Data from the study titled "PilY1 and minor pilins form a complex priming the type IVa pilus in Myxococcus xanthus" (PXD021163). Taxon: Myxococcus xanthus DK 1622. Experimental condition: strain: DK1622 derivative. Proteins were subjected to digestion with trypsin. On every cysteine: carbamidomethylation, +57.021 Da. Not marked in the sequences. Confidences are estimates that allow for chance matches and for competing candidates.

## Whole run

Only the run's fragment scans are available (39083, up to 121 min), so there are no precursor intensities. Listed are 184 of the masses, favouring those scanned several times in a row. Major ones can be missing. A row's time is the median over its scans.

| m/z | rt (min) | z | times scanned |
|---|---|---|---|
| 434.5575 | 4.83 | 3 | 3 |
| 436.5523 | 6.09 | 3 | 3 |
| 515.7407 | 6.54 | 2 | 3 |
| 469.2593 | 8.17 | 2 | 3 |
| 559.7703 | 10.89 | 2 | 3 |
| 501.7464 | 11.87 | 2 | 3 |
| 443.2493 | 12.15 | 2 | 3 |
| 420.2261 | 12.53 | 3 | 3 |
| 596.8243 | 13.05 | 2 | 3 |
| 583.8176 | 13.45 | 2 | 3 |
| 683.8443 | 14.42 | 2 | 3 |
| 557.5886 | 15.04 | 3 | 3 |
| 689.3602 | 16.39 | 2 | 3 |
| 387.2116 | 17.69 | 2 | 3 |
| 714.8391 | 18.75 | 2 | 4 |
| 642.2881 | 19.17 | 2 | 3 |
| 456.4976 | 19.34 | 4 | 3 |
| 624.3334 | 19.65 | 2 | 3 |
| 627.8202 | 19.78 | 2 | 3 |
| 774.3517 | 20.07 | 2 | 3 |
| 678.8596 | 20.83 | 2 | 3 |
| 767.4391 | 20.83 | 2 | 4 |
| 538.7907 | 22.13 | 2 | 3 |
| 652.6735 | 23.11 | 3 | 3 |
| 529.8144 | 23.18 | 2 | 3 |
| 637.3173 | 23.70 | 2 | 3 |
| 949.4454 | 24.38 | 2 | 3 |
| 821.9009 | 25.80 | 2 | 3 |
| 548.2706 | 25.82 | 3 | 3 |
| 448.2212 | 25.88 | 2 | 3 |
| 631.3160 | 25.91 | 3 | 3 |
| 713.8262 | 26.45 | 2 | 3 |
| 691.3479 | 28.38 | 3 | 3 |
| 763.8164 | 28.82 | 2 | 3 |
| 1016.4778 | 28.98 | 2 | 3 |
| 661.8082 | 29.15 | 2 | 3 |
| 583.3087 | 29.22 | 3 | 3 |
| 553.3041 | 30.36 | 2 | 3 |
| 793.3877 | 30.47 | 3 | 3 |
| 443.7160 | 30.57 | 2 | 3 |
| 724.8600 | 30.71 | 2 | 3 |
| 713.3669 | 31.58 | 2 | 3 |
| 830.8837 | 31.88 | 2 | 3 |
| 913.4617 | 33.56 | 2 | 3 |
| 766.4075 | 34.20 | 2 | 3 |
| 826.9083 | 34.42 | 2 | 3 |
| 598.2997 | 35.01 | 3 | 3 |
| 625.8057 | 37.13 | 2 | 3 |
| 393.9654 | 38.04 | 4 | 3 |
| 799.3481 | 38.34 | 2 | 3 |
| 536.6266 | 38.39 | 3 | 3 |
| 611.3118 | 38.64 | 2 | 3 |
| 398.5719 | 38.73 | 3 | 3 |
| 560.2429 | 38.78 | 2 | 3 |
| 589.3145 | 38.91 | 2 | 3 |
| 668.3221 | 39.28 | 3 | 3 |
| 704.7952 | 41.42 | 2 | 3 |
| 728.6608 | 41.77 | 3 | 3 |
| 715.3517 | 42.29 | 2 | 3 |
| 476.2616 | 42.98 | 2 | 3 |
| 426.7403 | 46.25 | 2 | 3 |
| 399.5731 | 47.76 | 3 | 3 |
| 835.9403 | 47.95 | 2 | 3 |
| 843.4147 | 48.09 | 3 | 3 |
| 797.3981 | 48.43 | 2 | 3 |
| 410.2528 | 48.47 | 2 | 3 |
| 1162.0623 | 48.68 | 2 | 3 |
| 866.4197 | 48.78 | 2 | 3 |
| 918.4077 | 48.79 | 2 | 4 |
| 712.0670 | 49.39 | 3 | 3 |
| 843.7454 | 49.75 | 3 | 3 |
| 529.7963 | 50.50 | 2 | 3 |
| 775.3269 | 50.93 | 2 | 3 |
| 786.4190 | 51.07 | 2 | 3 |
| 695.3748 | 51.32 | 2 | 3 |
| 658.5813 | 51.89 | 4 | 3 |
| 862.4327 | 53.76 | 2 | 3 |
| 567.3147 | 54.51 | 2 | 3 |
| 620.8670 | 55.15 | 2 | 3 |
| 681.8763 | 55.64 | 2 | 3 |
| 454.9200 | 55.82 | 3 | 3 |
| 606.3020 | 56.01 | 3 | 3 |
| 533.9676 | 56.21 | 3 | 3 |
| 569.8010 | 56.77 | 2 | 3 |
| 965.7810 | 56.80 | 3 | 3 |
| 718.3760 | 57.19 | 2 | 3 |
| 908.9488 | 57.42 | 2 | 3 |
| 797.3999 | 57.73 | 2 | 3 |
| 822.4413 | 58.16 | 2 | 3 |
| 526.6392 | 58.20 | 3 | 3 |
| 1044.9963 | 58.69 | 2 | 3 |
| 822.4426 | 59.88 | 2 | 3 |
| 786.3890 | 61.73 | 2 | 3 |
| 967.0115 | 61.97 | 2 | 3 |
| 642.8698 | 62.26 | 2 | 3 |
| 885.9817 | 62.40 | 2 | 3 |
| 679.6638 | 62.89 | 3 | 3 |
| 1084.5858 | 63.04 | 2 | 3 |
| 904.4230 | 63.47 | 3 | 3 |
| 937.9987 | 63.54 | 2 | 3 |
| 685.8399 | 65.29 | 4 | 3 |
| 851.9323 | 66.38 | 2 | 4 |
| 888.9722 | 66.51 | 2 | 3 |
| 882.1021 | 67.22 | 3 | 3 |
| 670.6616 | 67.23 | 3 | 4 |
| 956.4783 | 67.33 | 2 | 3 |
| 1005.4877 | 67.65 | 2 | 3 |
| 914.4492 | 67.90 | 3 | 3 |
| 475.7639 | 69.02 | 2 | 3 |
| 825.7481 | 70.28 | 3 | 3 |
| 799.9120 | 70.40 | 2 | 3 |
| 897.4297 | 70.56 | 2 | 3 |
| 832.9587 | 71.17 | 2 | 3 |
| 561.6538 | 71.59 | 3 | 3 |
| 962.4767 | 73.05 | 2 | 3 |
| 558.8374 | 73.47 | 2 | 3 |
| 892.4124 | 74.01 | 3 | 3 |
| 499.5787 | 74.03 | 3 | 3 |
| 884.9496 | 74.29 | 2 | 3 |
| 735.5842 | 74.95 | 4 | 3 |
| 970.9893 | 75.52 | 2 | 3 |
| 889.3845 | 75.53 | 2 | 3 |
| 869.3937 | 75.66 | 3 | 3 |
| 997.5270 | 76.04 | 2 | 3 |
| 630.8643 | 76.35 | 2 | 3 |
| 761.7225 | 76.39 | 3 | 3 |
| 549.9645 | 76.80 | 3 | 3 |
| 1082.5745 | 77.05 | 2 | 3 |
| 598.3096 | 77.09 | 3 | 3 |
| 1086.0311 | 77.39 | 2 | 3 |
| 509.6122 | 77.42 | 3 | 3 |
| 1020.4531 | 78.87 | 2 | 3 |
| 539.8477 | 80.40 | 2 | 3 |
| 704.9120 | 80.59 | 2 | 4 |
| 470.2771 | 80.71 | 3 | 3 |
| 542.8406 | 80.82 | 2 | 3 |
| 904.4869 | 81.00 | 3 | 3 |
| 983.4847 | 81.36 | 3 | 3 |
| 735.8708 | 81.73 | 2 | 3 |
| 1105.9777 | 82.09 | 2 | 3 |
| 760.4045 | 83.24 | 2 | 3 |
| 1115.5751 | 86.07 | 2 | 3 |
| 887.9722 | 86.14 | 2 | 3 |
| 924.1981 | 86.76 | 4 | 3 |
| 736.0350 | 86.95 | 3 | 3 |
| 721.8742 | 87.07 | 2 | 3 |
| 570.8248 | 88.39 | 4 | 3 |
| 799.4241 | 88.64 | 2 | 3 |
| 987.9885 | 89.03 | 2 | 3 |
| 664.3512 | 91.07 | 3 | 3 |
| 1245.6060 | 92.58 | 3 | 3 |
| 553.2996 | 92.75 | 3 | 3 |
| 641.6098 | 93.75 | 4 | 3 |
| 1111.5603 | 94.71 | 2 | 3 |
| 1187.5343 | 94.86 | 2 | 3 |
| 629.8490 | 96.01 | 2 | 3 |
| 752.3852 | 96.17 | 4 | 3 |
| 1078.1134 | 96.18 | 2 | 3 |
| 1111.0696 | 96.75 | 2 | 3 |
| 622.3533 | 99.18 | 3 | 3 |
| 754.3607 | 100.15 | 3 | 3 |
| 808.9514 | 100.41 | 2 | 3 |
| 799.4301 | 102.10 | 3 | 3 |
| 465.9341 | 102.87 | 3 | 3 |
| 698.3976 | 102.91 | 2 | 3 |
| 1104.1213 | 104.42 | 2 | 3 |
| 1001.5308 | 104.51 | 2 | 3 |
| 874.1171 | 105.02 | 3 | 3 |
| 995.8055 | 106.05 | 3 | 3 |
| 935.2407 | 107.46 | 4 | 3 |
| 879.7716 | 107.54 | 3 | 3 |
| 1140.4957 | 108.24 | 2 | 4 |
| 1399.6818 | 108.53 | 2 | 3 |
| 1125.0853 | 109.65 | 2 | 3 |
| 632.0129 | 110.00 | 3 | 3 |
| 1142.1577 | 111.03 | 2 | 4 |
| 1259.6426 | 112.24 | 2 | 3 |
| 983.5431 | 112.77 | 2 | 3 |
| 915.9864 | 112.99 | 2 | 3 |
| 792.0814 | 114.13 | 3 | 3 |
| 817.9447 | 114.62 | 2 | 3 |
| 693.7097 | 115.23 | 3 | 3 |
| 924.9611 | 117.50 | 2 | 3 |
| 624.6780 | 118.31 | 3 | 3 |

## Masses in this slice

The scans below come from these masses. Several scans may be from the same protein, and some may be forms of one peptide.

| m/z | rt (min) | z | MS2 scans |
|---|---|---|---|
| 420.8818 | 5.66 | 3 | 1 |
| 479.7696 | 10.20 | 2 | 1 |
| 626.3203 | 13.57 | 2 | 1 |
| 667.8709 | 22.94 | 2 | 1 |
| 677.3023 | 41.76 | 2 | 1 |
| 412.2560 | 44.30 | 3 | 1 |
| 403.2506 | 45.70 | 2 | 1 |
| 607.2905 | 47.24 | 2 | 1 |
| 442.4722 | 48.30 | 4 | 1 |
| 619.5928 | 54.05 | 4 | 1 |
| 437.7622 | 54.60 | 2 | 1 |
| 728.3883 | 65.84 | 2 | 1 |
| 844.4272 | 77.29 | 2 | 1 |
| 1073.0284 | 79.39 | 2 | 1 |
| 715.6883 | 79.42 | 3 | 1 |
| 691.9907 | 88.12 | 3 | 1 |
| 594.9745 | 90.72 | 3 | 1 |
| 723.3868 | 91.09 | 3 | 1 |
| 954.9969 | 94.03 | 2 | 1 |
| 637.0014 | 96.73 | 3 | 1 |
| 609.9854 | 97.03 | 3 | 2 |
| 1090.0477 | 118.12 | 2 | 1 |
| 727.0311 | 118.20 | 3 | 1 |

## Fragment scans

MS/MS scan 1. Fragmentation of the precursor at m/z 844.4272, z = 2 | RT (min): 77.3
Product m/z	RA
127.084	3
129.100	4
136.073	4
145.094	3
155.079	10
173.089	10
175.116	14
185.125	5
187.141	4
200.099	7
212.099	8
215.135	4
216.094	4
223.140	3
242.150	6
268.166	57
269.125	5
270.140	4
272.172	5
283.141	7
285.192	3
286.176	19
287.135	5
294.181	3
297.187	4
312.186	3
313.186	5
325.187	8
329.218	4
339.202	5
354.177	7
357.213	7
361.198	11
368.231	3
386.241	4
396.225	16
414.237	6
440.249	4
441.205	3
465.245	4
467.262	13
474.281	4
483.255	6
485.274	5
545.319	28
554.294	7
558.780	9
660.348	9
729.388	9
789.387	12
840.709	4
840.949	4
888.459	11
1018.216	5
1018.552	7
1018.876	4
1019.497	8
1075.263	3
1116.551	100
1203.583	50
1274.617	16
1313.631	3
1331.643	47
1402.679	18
Annotation:
175.12  y1 +R
361.20  y2 +W
474.28  y3 +I
545.32  y4 +A
660.35  y5 +D
789.39  y6 +E
888.46  y7 +V
1019.50  y8 +M
1116.55  y9 +P
558.78  y9^2
1203.58  y10 +S
1274.62  y11 +A
1331.64  y12 +G
1402.68  y13 +A
173.09  b2 +AT
286.18  b3 +L
357.21  b4 +A
414.24  b5 +G
485.27  b6 +A
1313.63  y12-H2O
155.08  b2-H2O
268.17  b3-H2O
339.20  b4-H2O
396.23  b5-H2O
467.26  b6-H2O
554.29  b7-H2O
145.09  a2
329.22  a4
386.24  a5
242.15  internal LAG
287.14  internal AGAS
313.19  internal LAGA
Candidate sequences:
  ATLAGASPMVEDAIWR, probability 99%

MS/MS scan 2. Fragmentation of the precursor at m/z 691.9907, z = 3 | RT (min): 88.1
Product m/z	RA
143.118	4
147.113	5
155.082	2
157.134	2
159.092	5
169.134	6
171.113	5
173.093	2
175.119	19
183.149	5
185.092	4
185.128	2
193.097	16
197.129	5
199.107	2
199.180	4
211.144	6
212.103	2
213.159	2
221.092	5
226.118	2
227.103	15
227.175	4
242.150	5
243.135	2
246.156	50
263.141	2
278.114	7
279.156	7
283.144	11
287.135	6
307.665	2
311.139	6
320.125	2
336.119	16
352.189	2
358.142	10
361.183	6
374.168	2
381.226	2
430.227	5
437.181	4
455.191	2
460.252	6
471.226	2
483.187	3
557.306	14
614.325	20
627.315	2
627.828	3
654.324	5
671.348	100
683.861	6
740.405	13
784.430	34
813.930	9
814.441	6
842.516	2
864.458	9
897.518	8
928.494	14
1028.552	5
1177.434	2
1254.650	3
Annotation:
175.12  y1 +R
246.16  y2 +A
361.18  y3 +D
460.25  y4 +V
557.31  y5 +P
279.16  y5^2
614.33  y6 +G
307.67  y6^2
671.35  y7 +G
784.43  y8 +L
897.52  y9 +L
1028.55  y10 +M
1254.65  y12 +PE
627.83  y12^2
336.12  b3 +GDY
483.19  b4 +F
654.32  y7-NH3
455.19  a4
143.12  internal LG-CO
155.08  internal GP
169.13  internal PV-CO
171.11  internal LG
185.09  internal SP
197.13  internal PV
199.11  internal PE-CO
199.18  internal LL-CO
212.10  internal GGP
227.10  internal PE
227.18  internal LL
283.14  internal YF-CO
311.14  internal YF
358.14  internal PEM
471.23  internal PEML
Candidate sequences:
  GDYFYSSPEMLLGGPVDAR, probability 99%

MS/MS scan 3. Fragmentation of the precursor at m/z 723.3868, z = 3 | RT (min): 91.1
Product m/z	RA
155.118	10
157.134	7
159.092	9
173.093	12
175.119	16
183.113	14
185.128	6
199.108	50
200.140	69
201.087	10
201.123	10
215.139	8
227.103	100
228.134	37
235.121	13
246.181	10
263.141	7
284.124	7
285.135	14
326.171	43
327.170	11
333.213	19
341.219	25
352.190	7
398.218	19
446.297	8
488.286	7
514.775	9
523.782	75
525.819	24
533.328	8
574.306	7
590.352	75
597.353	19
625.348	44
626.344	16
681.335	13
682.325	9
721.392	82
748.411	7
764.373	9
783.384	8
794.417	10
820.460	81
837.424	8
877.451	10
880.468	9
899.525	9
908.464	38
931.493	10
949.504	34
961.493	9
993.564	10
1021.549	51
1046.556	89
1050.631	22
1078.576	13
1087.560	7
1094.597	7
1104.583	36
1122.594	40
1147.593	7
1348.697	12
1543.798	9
Annotation:
246.18  y2 +VK
333.21  y3 +S
446.30  y4 +L
533.33  y5 +S
590.35  y6 +G
721.39  y7 +M
820.46  y8 +V
949.50  y9 +E
1046.56  y10 +P
523.78  y10^2
574.31  y11^2 +T
1543.80  y15
228.13  b2 +NL
341.22  b3 +L
488.29  b4 +F
625.35  b5 +H
837.42  b7 +PD
908.46  b8 +A
1021.55  b9 +L
1122.59  b10 +T
1348.70  b12 +PE
215.14  y4-NH3^2
352.19  y7-H2O^2
931.49  y9-H2O
514.78  y10-H2O^2
1104.58  b10-H2O
200.14  a2
597.35  a5
880.47  a8
1094.60  a10
157.13  internal AL-CO
183.11  internal SL-H2O
185.13  internal AL
199.11  internal TP
201.12  internal SL
227.10  internal PE
235.12  internal HP
284.12  internal PDA
285.14  internal FH
326.17  internal PEV
398.22  internal LFH
Candidate sequences:
  NLLFHPDALTPEVMGSLSVK, probability 50%
  NLLFHPDAITPEVMGSLSVK, probability 50%

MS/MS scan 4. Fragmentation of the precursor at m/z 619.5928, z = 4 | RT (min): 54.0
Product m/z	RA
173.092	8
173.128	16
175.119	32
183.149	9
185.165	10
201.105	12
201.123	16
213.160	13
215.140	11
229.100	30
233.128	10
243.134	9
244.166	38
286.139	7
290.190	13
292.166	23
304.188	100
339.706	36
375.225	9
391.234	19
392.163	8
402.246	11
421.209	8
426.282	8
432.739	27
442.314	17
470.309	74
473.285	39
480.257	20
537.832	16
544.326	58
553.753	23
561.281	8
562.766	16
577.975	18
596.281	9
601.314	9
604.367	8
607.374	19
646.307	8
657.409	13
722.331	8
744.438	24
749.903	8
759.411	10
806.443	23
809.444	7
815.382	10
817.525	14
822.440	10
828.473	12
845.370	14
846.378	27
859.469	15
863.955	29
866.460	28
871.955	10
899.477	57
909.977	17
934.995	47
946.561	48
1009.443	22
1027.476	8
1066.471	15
Annotation:
175.12  y1 +R
402.25  y3 +QV
473.29  y4 +A
544.33  y5 +A
657.41  y6 +L
744.44  y7 +S
859.47  y8 +D
749.90  y14^2
806.44  y15^2 +L
863.96  y16^2 +D
899.48  y17^2 +A
935.00  y18^2 +A
470.31  b4
607.37  b5 +H
304.19  b5^2
339.71  b6^2 +A
375.23  b7^2 +A
432.74  b8^2 +D
759.41  b14^2
866.46  b16^2 +VD
577.98  b16^3
909.98  b17^2 +S
442.31  a4
173.13  internal VT-CO
201.12  internal VT
215.14  internal TL
286.14  internal AVD
Candidate sequences:
  RVTLHAADLSRPEAVDSLAAQVR, probability 99%

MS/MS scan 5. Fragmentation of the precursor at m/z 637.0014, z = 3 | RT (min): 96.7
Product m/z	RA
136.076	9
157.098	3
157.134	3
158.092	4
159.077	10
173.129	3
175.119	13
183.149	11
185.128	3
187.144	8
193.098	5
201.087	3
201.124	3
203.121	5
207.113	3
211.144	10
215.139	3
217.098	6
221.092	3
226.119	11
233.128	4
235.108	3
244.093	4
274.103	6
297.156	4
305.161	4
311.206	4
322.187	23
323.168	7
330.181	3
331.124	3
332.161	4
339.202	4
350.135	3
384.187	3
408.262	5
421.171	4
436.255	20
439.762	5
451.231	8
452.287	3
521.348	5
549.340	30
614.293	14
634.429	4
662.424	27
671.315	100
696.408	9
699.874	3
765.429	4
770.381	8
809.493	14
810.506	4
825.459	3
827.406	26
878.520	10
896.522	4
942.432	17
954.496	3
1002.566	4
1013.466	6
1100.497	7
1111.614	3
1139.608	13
Annotation:
175.12  y1 +R
322.19  y2 +F
451.23  y3 +E
226.12  y3^2
614.29  y4 +Y
671.32  y5 +G
770.38  y6 +V
827.41  y7 +G
942.43  y8 +D
1013.47  y9 +A
1100.50  y10 +S
211.14  b2 +IP
436.26  b5 +PGA
549.34  b6 +I
662.42  b7 +L
809.49  b8 +F
896.52  b9 +S
1139.61  b12 +ADG
158.09  y1-NH3
305.16  y2-NH3
878.52  b9-H2O
183.15  a2
408.26  a5
521.35  a6
634.43  a7
1111.61  a12
157.10  internal GV
157.13  internal AI-CO
159.08  internal SA
185.13  internal AI
193.10  internal GY-CO
207.11  internal FS-CO
217.10  internal FS-H2O
221.09  internal GY
235.11  internal FS
244.09  internal ADG
274.10  internal SAD
331.12  internal SADG
339.20  internal PGAI
350.14  internal GYE
421.17  internal FSAD
452.29  internal PGAIL
136.08  Imm-Y
Candidate sequences:
  IPPGAILFSADGVGYEFR, probability 99%

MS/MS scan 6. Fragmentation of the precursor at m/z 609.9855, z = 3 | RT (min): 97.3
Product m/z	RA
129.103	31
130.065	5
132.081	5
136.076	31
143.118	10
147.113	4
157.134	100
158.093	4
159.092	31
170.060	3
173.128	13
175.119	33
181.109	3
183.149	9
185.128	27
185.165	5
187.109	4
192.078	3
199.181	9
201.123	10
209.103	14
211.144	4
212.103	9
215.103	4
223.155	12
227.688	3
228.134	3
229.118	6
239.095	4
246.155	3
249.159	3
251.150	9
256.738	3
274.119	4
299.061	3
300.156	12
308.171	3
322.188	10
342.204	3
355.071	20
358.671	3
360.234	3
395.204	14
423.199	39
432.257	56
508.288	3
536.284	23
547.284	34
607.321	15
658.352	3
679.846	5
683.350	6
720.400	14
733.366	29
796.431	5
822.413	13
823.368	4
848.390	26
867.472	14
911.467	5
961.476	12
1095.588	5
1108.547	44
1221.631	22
Annotation:
175.12  y1 +R
432.26  y4 +GTV
547.28  y5 +D
733.37  y6 +W
848.39  y7 +D
961.48  y8 +I
1108.55  y9 +F
1221.63  y10 +I
679.85  y11^2 +H
822.41  y14^2 +DVA
185.13  b2 +AI
300.16  b3 +D
607.32  b6 +VAH
720.40  b7 +I
867.47  b8 +F
1095.59  b10 +ID
158.09  y1-NH3
358.67  y6-NH3^2
157.13  a2
173.13  internal TV-CO
181.11  internal AH-CO
187.11  internal DV-CO
201.12  internal TV
209.10  internal AH
215.10  internal DV
223.16  internal HI-CO
229.12  internal ID
251.15  internal HI
308.17  internal VAH
322.19  internal AHI
423.20  internal DVAH
159.09  Imm-W
Candidate sequences:
  AIDVAHIFIDWDGTVR, probability 99%

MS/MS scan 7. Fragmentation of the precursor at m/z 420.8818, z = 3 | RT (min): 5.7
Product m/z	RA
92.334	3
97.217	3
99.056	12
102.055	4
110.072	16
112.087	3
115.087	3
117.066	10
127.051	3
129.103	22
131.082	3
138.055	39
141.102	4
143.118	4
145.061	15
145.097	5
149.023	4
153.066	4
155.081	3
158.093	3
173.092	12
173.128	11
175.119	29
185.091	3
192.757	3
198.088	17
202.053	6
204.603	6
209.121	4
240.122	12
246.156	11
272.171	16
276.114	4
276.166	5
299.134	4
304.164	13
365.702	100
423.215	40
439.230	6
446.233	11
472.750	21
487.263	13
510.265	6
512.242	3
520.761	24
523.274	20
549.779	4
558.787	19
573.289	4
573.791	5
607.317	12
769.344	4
Annotation: no assignments
Candidate sequences: unidentified

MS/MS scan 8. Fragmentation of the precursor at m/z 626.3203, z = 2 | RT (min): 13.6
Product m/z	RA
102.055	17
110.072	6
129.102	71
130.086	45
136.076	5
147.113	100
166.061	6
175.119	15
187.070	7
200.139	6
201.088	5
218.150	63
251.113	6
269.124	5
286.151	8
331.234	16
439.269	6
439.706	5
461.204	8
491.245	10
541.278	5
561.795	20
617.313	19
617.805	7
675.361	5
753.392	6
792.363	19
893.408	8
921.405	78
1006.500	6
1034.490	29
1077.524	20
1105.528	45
Annotation:
147.11  y1 +K
218.15  y2 +A
331.23  y3 +L
675.36  y7
561.80  y10^2 +RYQ
286.15  b2 +ER
792.36  b7
921.41  b8 +E
461.20  b8^2
1034.49  b9 +L
1105.53  b10 +A
129.10  y1-H2O
130.09  y1-NH3
200.14  y2-H2O
269.12  b2-NH3
102.06  a1
893.41  a8
1006.50  a9
617.31  parent-H2O^2
617.81  parent-NH3^2
187.07  internal GE
136.08  Imm-Y
Candidate sequences:
  ERYQSAGELAK, probability 99%

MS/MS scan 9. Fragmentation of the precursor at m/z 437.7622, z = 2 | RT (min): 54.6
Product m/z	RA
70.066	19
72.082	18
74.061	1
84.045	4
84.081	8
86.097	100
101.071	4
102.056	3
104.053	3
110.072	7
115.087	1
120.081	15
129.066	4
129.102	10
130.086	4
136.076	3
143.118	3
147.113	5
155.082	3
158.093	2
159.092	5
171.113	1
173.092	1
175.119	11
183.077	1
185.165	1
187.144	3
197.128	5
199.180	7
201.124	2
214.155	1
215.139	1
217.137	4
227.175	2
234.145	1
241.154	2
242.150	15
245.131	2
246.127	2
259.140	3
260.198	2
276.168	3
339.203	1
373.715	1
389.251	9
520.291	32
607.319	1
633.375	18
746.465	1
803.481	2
Annotation:
175.12  y1 +R
276.17  y2 +T
389.25  y3 +L
520.29  y4 +M
633.38  y5 +I
746.47  y6 +L
803.48  y7 +G
129.07  b2 +AG
242.15  b3 +L
158.09  y1-NH3
259.14  y2-NH3
101.07  a2
214.16  a3
143.12  internal GL-CO
171.11  internal GL
187.14  internal LT-CO
197.13  internal LT-H2O
199.18  internal LI-CO
215.14  internal LT
217.14  internal IM-CO
227.18  internal LI
245.13  internal IM
74.06  Imm-T
86.10  Imm-L/I
104.05  Imm-M
Candidate sequences:
  AGLIMLTR, probability 99%

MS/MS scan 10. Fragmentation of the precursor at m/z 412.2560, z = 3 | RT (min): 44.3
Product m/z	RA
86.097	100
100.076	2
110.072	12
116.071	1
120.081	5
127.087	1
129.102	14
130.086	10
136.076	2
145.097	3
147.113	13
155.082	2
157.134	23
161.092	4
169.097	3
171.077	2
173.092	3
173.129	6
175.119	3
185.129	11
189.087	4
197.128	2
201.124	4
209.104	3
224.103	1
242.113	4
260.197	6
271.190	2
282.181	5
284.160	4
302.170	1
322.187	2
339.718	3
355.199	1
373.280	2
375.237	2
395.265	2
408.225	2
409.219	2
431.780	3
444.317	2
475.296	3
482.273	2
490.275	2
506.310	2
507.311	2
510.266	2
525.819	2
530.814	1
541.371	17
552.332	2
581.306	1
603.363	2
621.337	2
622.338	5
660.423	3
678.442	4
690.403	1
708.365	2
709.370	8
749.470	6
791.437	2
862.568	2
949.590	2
Annotation:
147.11  y1 +K
260.20  y2 +L
373.28  y3 +I
444.32  y4 +A
541.37  y5 +P
271.19  y5^2
339.72  y6^2 +H
749.47  y7 +A
375.24  y7^2
431.78  y8^2 +L
949.59  y9 +S
475.30  y9^2
525.82  y10^2 +T
185.13  b2 +LA
791.44  b8
129.10  y1-H2O
130.09  y1-NH3
552.33  y11-H2O^2
355.20  b4-H2O
157.13  a2
145.10  internal AT-CO
155.08  internal AT-H2O
161.09  internal TS-CO
169.10  internal PA
171.08  internal TS-H2O
173.09  internal AT
173.13  internal SL-CO
189.09  internal TS
201.12  internal SL
209.10  internal AH
282.18  internal PAI
284.16  internal TSL-H2O
302.17  internal TSL
322.19  internal LAH
395.27  internal PAIL
409.22  internal SLAH
86.10  Imm-L/I
110.07  Imm-H
Candidate sequences:
  LATSLAHPAILK, probability 99%

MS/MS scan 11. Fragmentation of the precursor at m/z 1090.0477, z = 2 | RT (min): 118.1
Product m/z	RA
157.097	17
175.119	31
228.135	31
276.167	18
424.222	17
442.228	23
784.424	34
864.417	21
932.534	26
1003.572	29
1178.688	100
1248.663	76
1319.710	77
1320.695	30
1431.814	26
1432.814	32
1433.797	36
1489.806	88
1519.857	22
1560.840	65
Annotation:
175.12  y1 +R
932.53  y10
1003.57  y11 +A
1248.66  y14 +SSA
1319.71  y15 +A
1432.81  y16 +L
1489.81  y17 +G
1560.84  y18 +A
228.14  internal VAG
Candidate sequences:
  GDFPMAAGLASSAAGFAALAVAGR, probability 90%

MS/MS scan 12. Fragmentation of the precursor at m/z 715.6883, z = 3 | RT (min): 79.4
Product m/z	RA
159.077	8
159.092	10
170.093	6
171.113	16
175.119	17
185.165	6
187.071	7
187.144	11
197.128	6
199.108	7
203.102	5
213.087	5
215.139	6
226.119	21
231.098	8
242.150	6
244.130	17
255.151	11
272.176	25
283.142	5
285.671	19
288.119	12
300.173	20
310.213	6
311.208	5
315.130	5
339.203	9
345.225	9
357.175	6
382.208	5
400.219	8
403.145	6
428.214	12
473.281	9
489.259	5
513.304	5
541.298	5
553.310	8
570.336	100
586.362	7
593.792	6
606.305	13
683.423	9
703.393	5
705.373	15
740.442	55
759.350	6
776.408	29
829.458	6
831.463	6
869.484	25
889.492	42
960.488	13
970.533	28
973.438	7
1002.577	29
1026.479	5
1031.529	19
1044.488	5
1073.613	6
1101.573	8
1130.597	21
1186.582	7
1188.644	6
Annotation:
175.12  y1 +R
345.23  y3 +GL
473.28  y4 +Q
570.34  y5 +P
285.67  y5^2
683.42  y6 +L
740.44  y7 +G
869.48  y8 +E
970.53  y9 +T
1101.57  y10 +M
244.13  b3 +AAT
759.35  b8
1044.49  b11 +VDA
553.31  y5-NH3
226.12  b3-H2O
339.20  b4-H2O
1026.48  b11-H2O
159.08  internal DA-CO
171.11  internal GL
187.07  internal DA
187.14  internal TL-CO
197.13  internal TL-H2O
203.10  internal TE-CO
213.09  internal TE-H2O
215.14  internal TL
231.10  internal TE
283.14  internal PQG
288.12  internal TDA
403.15  internal TDAD
Candidate sequences:
  AATLTDADVDAMTEGLPQGLR, probability 99%
Likely interfering peptide: WLVAEQTLWAGR (2+, m/z 715.38): b2 300.17, y4 489.26, y6 703.39, y8 960.49, y9 1031.53, y10 1130.60

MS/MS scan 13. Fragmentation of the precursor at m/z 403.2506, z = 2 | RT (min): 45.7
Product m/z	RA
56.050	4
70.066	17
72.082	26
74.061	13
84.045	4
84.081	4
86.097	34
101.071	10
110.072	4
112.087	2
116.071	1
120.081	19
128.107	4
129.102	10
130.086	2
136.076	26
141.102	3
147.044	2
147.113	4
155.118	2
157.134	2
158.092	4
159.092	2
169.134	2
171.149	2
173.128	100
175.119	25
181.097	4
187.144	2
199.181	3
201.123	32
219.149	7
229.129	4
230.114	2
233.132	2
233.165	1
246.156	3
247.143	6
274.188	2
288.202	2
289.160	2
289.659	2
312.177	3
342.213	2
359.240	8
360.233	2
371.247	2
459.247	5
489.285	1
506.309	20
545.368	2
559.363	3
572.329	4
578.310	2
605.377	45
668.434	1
Annotation:
175.12  y1 +R
246.16  y2 +A
359.24  y3 +L
506.31  y4 +F
605.38  y5 +V
201.12  b2 +TV
158.09  y1-NH3
229.13  y2-NH3
342.21  y3-NH3
489.29  y4-NH3
74.06  a1
173.13  a2
219.15  internal VF-CO
247.14  internal VF
72.08  Imm-V
86.10  Imm-L/I
112.09  Imm-R-NH3
120.08  Imm-F
Candidate sequences:
  TVVFLAR, probability 99%

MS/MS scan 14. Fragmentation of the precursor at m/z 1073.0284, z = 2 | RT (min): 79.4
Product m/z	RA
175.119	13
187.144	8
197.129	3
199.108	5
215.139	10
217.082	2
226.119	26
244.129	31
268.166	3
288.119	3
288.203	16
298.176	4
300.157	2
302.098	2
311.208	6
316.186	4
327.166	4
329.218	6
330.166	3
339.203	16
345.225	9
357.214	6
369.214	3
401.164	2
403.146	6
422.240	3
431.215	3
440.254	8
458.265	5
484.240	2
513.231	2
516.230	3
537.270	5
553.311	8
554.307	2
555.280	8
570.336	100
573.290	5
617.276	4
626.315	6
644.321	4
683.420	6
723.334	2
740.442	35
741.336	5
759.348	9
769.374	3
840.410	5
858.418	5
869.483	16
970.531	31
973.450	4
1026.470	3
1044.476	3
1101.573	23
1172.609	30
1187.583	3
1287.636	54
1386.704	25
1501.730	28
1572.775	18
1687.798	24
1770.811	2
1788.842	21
Same neutral mass as scan 12, in a different charge state and at about the same time. Recurring here: scan 12's y1, y3, y5, y6, y7, y8, y9 and y10.
Annotation:
175.12  y1 +R
288.20  y2 +L
345.23  y3 +G
570.34  y5 +PQ
683.42  y6 +L
740.44  y7 +G
869.48  y8 +E
970.53  y9 +T
1101.57  y10 +M
1172.61  y11 +A
1287.64  y12 +D
1386.70  y13 +V
1501.73  y14 +D
1572.78  y15 +A
1687.80  y16 +D
1788.84  y17 +T
244.13  b3 +AAT
357.21  b4 +L
458.27  b5 +T
573.29  b6 +D
644.32  b7 +A
759.35  b8 +D
858.42  b9 +V
973.45  b10 +D
1044.48  b11 +A
553.31  y5-NH3
226.12  b3-H2O
339.20  b4-H2O
440.25  b5-H2O
555.28  b6-H2O
626.32  b7-H2O
741.34  b8-H2O
840.41  b9-H2O
1026.47  b11-H2O
329.22  a4
187.14  internal TL-CO
197.13  internal TL-H2O
215.14  internal TL
217.08  internal TD
268.17  internal GLP
288.12  internal TDA
298.18  internal TLT-H2O
300.16  internal EGL
302.10  internal DAD
316.19  internal TLT
330.17  internal LTD
401.16  internal DADV
403.15  internal TDAD
431.22  internal TLTD
Candidate sequences:
  AATLTDADVDAMTEGLPQGLR, probability 99%

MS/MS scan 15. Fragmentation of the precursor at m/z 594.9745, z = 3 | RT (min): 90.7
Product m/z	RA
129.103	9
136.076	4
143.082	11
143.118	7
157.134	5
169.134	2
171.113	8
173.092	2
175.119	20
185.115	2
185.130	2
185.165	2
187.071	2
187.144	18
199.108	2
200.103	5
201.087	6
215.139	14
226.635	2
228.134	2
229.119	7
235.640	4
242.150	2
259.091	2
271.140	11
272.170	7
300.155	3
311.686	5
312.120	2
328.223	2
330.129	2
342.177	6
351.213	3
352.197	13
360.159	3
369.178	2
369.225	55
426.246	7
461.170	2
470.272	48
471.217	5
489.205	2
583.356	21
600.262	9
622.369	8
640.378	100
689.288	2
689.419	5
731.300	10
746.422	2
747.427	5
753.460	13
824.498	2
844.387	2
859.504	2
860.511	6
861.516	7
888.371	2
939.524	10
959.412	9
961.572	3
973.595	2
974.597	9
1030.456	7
Annotation:
175.12  y1 +R
272.17  y2 +P
369.23  y3 +P
185.12  y3^2
470.27  y4 +T
235.64  y4^2
583.36  y5 +L
640.38  y6 +G
753.46  y7 +L
824.50  y8 +A
939.52  y9 +D
143.08  b2 +AA
271.14  b3 +Q
342.18  b4 +A
471.22  b5 +E
600.26  b6 +E
731.30  b7 +M
844.39  b8 +L
959.41  b9 +D
1030.46  b10 +A
351.21  y3-H2O
352.20  y3-NH3
226.64  y4-H2O^2
622.37  y6-H2O
311.69  y6-H2O^2
143.12  internal LG-CO
157.13  internal AL-CO
171.11  internal LG
173.09  internal AE-CO
185.13  internal AL
187.07  internal DA
187.14  internal LT-CO
199.11  internal TP
200.10  internal AQ
201.09  internal AE
215.14  internal LT
229.12  internal LD
242.15  internal ALG
259.09  internal EE
300.16  internal LDA
312.12  internal AEE-H2O
330.13  internal AEE
360.16  internal MLD
461.17  internal AEEM
489.21  internal EMLD
Candidate sequences:
  AAQAEEMLDALGLTPPR, probability 99%

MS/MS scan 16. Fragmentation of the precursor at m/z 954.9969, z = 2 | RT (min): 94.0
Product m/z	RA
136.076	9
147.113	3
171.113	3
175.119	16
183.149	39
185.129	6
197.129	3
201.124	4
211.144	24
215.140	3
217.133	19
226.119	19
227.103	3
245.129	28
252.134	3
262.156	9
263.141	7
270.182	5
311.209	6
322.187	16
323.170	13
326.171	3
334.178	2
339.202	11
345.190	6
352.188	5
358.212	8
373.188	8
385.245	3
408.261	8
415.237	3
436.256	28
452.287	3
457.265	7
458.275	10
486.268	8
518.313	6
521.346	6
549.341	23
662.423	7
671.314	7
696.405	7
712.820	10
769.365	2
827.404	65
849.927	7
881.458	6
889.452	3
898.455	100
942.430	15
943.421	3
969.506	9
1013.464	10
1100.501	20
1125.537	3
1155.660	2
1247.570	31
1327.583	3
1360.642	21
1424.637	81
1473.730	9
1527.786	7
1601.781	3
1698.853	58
Same neutral mass as scan 5, at another charge, but 3 min earlier. Recurring here: scan 5's b7, y1, y2, y5, y7, y8, y9 and y10.
Annotation:
175.12  y1 +R
322.19  y2 +F
671.31  y5 +GYE
827.40  y7 +GV
942.43  y8 +D
1013.46  y9 +A
1100.50  y10 +S
1247.57  y11 +F
1360.64  y12 +L
1473.73  y13 +I
1698.85  y16 +PGA
849.93  y16^2
898.46  y17^2 +P
211.14  b2 +IP
436.26  b5 +PGA
549.34  b6 +I
662.42  b7 +L
889.45  y17-H2O^2
183.15  a2
408.26  a5
521.35  a6
185.13  internal AI
252.13  internal PPG
323.17  internal PPGA
339.20  internal PGAI
452.29  internal PGAIL
136.08  Imm-Y
Candidate sequences:
  IPPGAILFSADGVGYEFR, probability 99%
Likely interfering peptide: GAPFLPSDEDTFDVMLR (2+, m/z 955.46): b3 226.12, b4 373.19, b5 486.27, y4 518.31, y7 881.46, y11 1327.58, y12 1424.64

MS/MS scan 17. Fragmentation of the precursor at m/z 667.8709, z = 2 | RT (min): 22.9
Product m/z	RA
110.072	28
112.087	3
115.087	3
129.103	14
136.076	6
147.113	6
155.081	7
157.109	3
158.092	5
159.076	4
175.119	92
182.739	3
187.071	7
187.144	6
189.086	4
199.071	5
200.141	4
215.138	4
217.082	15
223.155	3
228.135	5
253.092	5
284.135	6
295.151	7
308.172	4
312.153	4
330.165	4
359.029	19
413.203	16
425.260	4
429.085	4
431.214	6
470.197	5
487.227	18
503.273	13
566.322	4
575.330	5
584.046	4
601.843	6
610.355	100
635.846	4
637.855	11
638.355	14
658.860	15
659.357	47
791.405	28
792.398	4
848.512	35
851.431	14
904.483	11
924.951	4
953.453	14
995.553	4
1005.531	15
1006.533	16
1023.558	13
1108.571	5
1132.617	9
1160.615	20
Annotation:
175.12  y1 +R
848.51  y7
610.36  y11^2
187.07  b2 +DA
487.23  b5 +SGR
1023.56  b10
1160.62  b11 +H
157.11  y1-H2O
158.09  y1-NH3
295.15  y2-NH3
566.32  y10-NH3^2
601.84  y11-NH3^2
470.20  b5-NH3
1006.53  b10-NH3
503.27  b10-H2O^2
159.08  a2
1132.62  a11
658.86  parent-H2O^2
659.36  parent-NH3^2
200.14  internal LN-CO
228.14  internal LN
110.07  Imm-H
112.09  Imm-R-NH3
Candidate sequences:
  DASGRPLNIVHR, probability 90%

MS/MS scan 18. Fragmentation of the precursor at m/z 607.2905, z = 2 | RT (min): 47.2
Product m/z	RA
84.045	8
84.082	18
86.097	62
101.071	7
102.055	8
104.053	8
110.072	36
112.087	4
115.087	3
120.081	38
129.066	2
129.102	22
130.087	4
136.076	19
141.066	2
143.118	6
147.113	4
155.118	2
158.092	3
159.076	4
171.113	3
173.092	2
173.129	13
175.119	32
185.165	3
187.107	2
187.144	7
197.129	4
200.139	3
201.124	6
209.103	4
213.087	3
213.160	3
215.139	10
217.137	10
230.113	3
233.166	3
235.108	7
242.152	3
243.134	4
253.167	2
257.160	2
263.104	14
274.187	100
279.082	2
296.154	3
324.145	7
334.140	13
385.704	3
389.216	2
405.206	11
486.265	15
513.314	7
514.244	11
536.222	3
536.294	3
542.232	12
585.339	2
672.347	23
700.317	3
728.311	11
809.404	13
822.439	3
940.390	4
Annotation:
175.12  y1 +R
274.19  y2 +V
389.22  y3 +D
486.27  y4 +P
672.35  y5 +W
809.40  y6 +H
405.21  y6^2
263.10  b2 +FD
334.14  b3 +A
542.23  b5 +AH
728.31  b6 +W
940.39  b8 +PD
158.09  y1-NH3
257.16  y2-NH3
235.11  a2
514.24  a5
700.32  a6
209.10  internal AH
213.09  internal PD
324.15  internal HW
536.22  internal HWPD
110.07  Imm-H
112.09  Imm-R-NH3
120.08  Imm-F
Candidate sequences:
  FDAAHWPDVR, probability 99%

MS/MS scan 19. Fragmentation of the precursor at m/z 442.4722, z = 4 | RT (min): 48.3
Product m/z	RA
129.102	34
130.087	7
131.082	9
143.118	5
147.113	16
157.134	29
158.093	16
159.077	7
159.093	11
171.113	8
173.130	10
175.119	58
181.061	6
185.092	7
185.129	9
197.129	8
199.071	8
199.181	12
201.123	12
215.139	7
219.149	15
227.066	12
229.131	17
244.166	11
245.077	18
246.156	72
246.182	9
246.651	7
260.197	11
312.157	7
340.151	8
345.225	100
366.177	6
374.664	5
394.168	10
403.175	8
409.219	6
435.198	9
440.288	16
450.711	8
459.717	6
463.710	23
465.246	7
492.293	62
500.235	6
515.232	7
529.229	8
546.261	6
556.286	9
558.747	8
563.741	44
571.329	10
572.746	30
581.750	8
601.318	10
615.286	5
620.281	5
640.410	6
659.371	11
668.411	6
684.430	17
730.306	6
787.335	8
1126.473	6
Annotation:
175.12  y1 +R
246.16  y2 +A
345.23  y3 +V
492.29  y4 +F
246.65  y4^2
245.08  b2 +ED
581.75  b11^2
158.09  y1-NH3
229.13  y2-NH3
227.07  b2-H2O
340.15  b3-H2O
435.20  b8-H2O^2
463.71  b9-H2O^2
529.23  b10-H2O^2
572.75  b11-H2O^2
143.12  internal LG-CO
171.11  internal LG
173.13  internal SL-CO
201.12  internal SL
Candidate sequences:
  EDLGPTHHGMSLFVAR, probability 65%
  EDLGPTHHGM(ox)ALFVAR, probability 25%

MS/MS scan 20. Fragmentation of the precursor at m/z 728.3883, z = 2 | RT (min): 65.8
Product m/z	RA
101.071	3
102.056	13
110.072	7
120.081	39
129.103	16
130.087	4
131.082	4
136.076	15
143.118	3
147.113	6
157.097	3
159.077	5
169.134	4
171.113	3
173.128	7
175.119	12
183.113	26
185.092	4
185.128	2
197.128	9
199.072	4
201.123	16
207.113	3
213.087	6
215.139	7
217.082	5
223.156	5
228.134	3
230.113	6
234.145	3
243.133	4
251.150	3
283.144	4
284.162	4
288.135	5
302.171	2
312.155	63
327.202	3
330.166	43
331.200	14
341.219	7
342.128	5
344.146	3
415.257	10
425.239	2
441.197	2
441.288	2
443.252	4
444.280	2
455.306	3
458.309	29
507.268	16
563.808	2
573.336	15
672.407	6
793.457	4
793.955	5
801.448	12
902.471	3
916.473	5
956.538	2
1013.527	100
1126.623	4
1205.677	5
Annotation: no assignments
Candidate sequences: unknown

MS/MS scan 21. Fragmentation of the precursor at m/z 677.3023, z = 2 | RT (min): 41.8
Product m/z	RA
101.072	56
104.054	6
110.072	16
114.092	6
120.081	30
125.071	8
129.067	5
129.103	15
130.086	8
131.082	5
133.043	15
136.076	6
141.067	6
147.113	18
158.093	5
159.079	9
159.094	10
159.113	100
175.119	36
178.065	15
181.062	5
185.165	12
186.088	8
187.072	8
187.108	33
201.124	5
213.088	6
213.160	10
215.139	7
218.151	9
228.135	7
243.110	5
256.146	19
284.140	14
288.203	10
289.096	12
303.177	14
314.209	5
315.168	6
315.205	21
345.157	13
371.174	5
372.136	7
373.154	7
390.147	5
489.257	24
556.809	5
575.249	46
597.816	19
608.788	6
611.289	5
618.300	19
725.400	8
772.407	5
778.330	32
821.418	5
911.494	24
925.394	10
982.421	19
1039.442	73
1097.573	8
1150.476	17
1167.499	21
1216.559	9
Annotation:
175.12  y1 +R
303.18  y2 +Q
489.26  y3 +W
618.30  y4 +E
778.33  y5 +C
925.39  y6 +F
982.42  y7 +G
1039.44  y8 +G
1167.50  y9 +Q
187.11  b2 +SV
315.17  b3 +Q
158.09  y1-NH3
1150.48  y9-NH3
575.25  y9-H2O^2
159.11  a2
186.09  internal QG
228.14  internal VQ
243.11  internal QGG
101.07  Imm-Q
120.08  Imm-F
133.04  Imm-C(cam)
159.09  Imm-W
Candidate sequences:
  SVQGGFCEWQR, probability 99%

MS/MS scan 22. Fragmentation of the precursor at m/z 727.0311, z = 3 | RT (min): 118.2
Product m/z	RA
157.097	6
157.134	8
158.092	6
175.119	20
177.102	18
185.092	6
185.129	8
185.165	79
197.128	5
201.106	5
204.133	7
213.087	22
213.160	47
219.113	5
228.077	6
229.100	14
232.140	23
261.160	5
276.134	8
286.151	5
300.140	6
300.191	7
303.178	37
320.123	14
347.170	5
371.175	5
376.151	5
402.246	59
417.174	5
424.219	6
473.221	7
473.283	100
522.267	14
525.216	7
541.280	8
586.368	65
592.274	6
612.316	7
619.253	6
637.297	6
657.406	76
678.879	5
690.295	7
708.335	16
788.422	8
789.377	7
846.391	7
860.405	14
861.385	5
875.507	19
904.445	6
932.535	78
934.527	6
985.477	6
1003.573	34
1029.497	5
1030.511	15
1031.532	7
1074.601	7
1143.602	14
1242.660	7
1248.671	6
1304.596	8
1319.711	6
Same neutral mass as scan 11, at another charge and at about the same time. Shared peaks include that scan's y1, y10, y11, y14 and y15.
Annotation:
175.12  y1 +R
232.14  y2 +G
303.18  y3 +A
402.25  y4 +V
473.28  y5 +A
586.37  y6 +L
657.41  y7 +A
875.51  y9 +FA
932.54  y10 +G
1003.57  y11 +A
1074.60  y12 +A
1248.67  y14 +SS
1319.71  y15 +A
320.12  b3 +GDF
417.17  b4 +P
619.25  b6 +MA
690.30  b7 +A
860.41  b9 +GL
1304.60  b15
158.09  y1-NH3
286.15  y3-NH3
157.13  internal LA-CO
185.13  internal LA
201.11  internal PM-CO
219.11  internal FA
229.10  internal PM
276.13  internal AGF
300.14  internal PMA
347.17  internal AAGF
371.18  internal PMAA
541.28  internal PMAAGL
Candidate sequences:
  GDFPMAAGLASSAAGFAALAVAGR, probability 90%

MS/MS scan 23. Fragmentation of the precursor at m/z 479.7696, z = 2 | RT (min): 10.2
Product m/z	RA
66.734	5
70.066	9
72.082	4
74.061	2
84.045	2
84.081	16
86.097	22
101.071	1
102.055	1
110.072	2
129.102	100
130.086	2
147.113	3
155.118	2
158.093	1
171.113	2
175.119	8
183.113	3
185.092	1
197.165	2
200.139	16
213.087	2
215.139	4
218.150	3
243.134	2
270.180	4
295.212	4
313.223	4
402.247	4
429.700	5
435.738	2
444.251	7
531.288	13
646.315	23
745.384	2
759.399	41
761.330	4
Annotation:
175.12  y1 +R
402.25  y3 +QV
531.29  y4 +E
646.32  y5 +D
759.40  y6 +L
444.25  y7^2 +K
200.14  b2 +AK
313.22  b3 +L
158.09  y1-NH3
435.74  y7-NH3^2
183.11  b2-NH3
295.21  b3-H2O
72.08  Imm-V
84.05  Imm-E-H2O
84.08  Imm-K-NH3
86.10  Imm-L/I
101.07  Imm-Q
102.06  Imm-E
Candidate sequences:
  AKLDEQVR, probability 99%

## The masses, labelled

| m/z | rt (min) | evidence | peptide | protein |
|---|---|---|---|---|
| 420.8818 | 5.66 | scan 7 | unassigned | - |
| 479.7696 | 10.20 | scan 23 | AKLDEQVR | non-specific serine/threonine protein kinase (Q1DCY0) |
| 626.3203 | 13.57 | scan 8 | ERYQSAGELAK | non-specific serine/threonine protein kinase (Q1DCY0) |
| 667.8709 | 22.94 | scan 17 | DASGRPLNIVHR | non-specific serine/threonine protein kinase (Q1DCY0) |
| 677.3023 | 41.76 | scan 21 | SVQGGFCEWQR | mvaD |
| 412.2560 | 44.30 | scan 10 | LATSLAHPAILK | non-specific serine/threonine protein kinase (Q1DCY0) |
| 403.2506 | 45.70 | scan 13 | TVVFLAR | Oxidoreductase, short chain dehydrogenase/reductase family (Q1CX79) |
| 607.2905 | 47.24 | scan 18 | FDAAHWPDVR | mvaD |
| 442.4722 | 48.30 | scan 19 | EDLGPTHHGMSLFVAR (uncertain) | non-specific serine/threonine protein kinase (Q1DCY0), if the peptide is right |
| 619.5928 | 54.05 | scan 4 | RVTLHAADLSRPEAVDSLAAQVR | Oxidoreductase, short chain dehydrogenase/reductase family (Q1CX79) |
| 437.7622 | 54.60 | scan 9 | AGLIMLTR | Oxidoreductase, short chain dehydrogenase/reductase family (Q1CX79) |
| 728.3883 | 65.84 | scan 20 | unassigned | - |
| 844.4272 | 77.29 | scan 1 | ATLAGASPMVEDAIWR | non-specific serine/threonine protein kinase (Q1DCY0) |
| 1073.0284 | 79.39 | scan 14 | AATLTDADVDAMTEGLPQGLR | non-specific serine/threonine protein kinase (Q1DCY0) |
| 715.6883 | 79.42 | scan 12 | AATLTDADVDAMTEGLPQGLR | non-specific serine/threonine protein kinase (Q1DCY0) |
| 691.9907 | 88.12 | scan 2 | GDYFYSSPEMLLGGPVDAR | non-specific serine/threonine protein kinase (Q1DCY0) |
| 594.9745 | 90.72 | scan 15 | AAQAEEMLDALGLTPPR | non-specific serine/threonine protein kinase (Q1DCY0) |
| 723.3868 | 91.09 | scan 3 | NLLFHPDALTPEVMGSLSVK (I or L uncertain) | non-specific serine/threonine protein kinase (Q1DCY0) |
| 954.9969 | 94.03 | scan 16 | IPPGAILFSADGVGYEFR | non-specific serine/threonine protein kinase (Q1DCY0) |
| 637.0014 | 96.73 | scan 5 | IPPGAILFSADGVGYEFR | non-specific serine/threonine protein kinase (Q1DCY0) |
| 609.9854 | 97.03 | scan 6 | AIDVAHIFIDWDGTVR | non-specific serine/threonine protein kinase (Q1DCY0) |
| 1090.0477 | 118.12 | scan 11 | GDFPMAAGLASSAAGFAALAVAGR | mvaD |
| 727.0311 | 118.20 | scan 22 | GDFPMAAGLASSAAGFAALAVAGR | mvaD |

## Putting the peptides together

- Scans 1, 2, 3, 5, 6, 8, 10, 12, 14, 15, 16, 17 and 23: 11 peptides of non-specific serine/threonine protein kinase (MXAN_1234, Q1DCY0). These scans cover residues 29-46, 95-114, 175-202, 226-244, 262-281, 293-329, 342-352 and 375-391 of its 404 residues. Scan 19 may belong here too.
- Scans 4, 9 and 13: 3 peptides of Oxidoreductase, short chain dehydrogenase/reductase family (MXAN_6879, Q1CX79). These scans cover residues 55-77, 159-166 and 218-224 of its 244 residues.
- Scans 11, 18, 21 and 22: 3 peptides of diphosphomevalonate decarboxylase (mvaD, Q1D2F0). These scans cover residues 97-120, 146-156 and 171-180 of its 332 residues.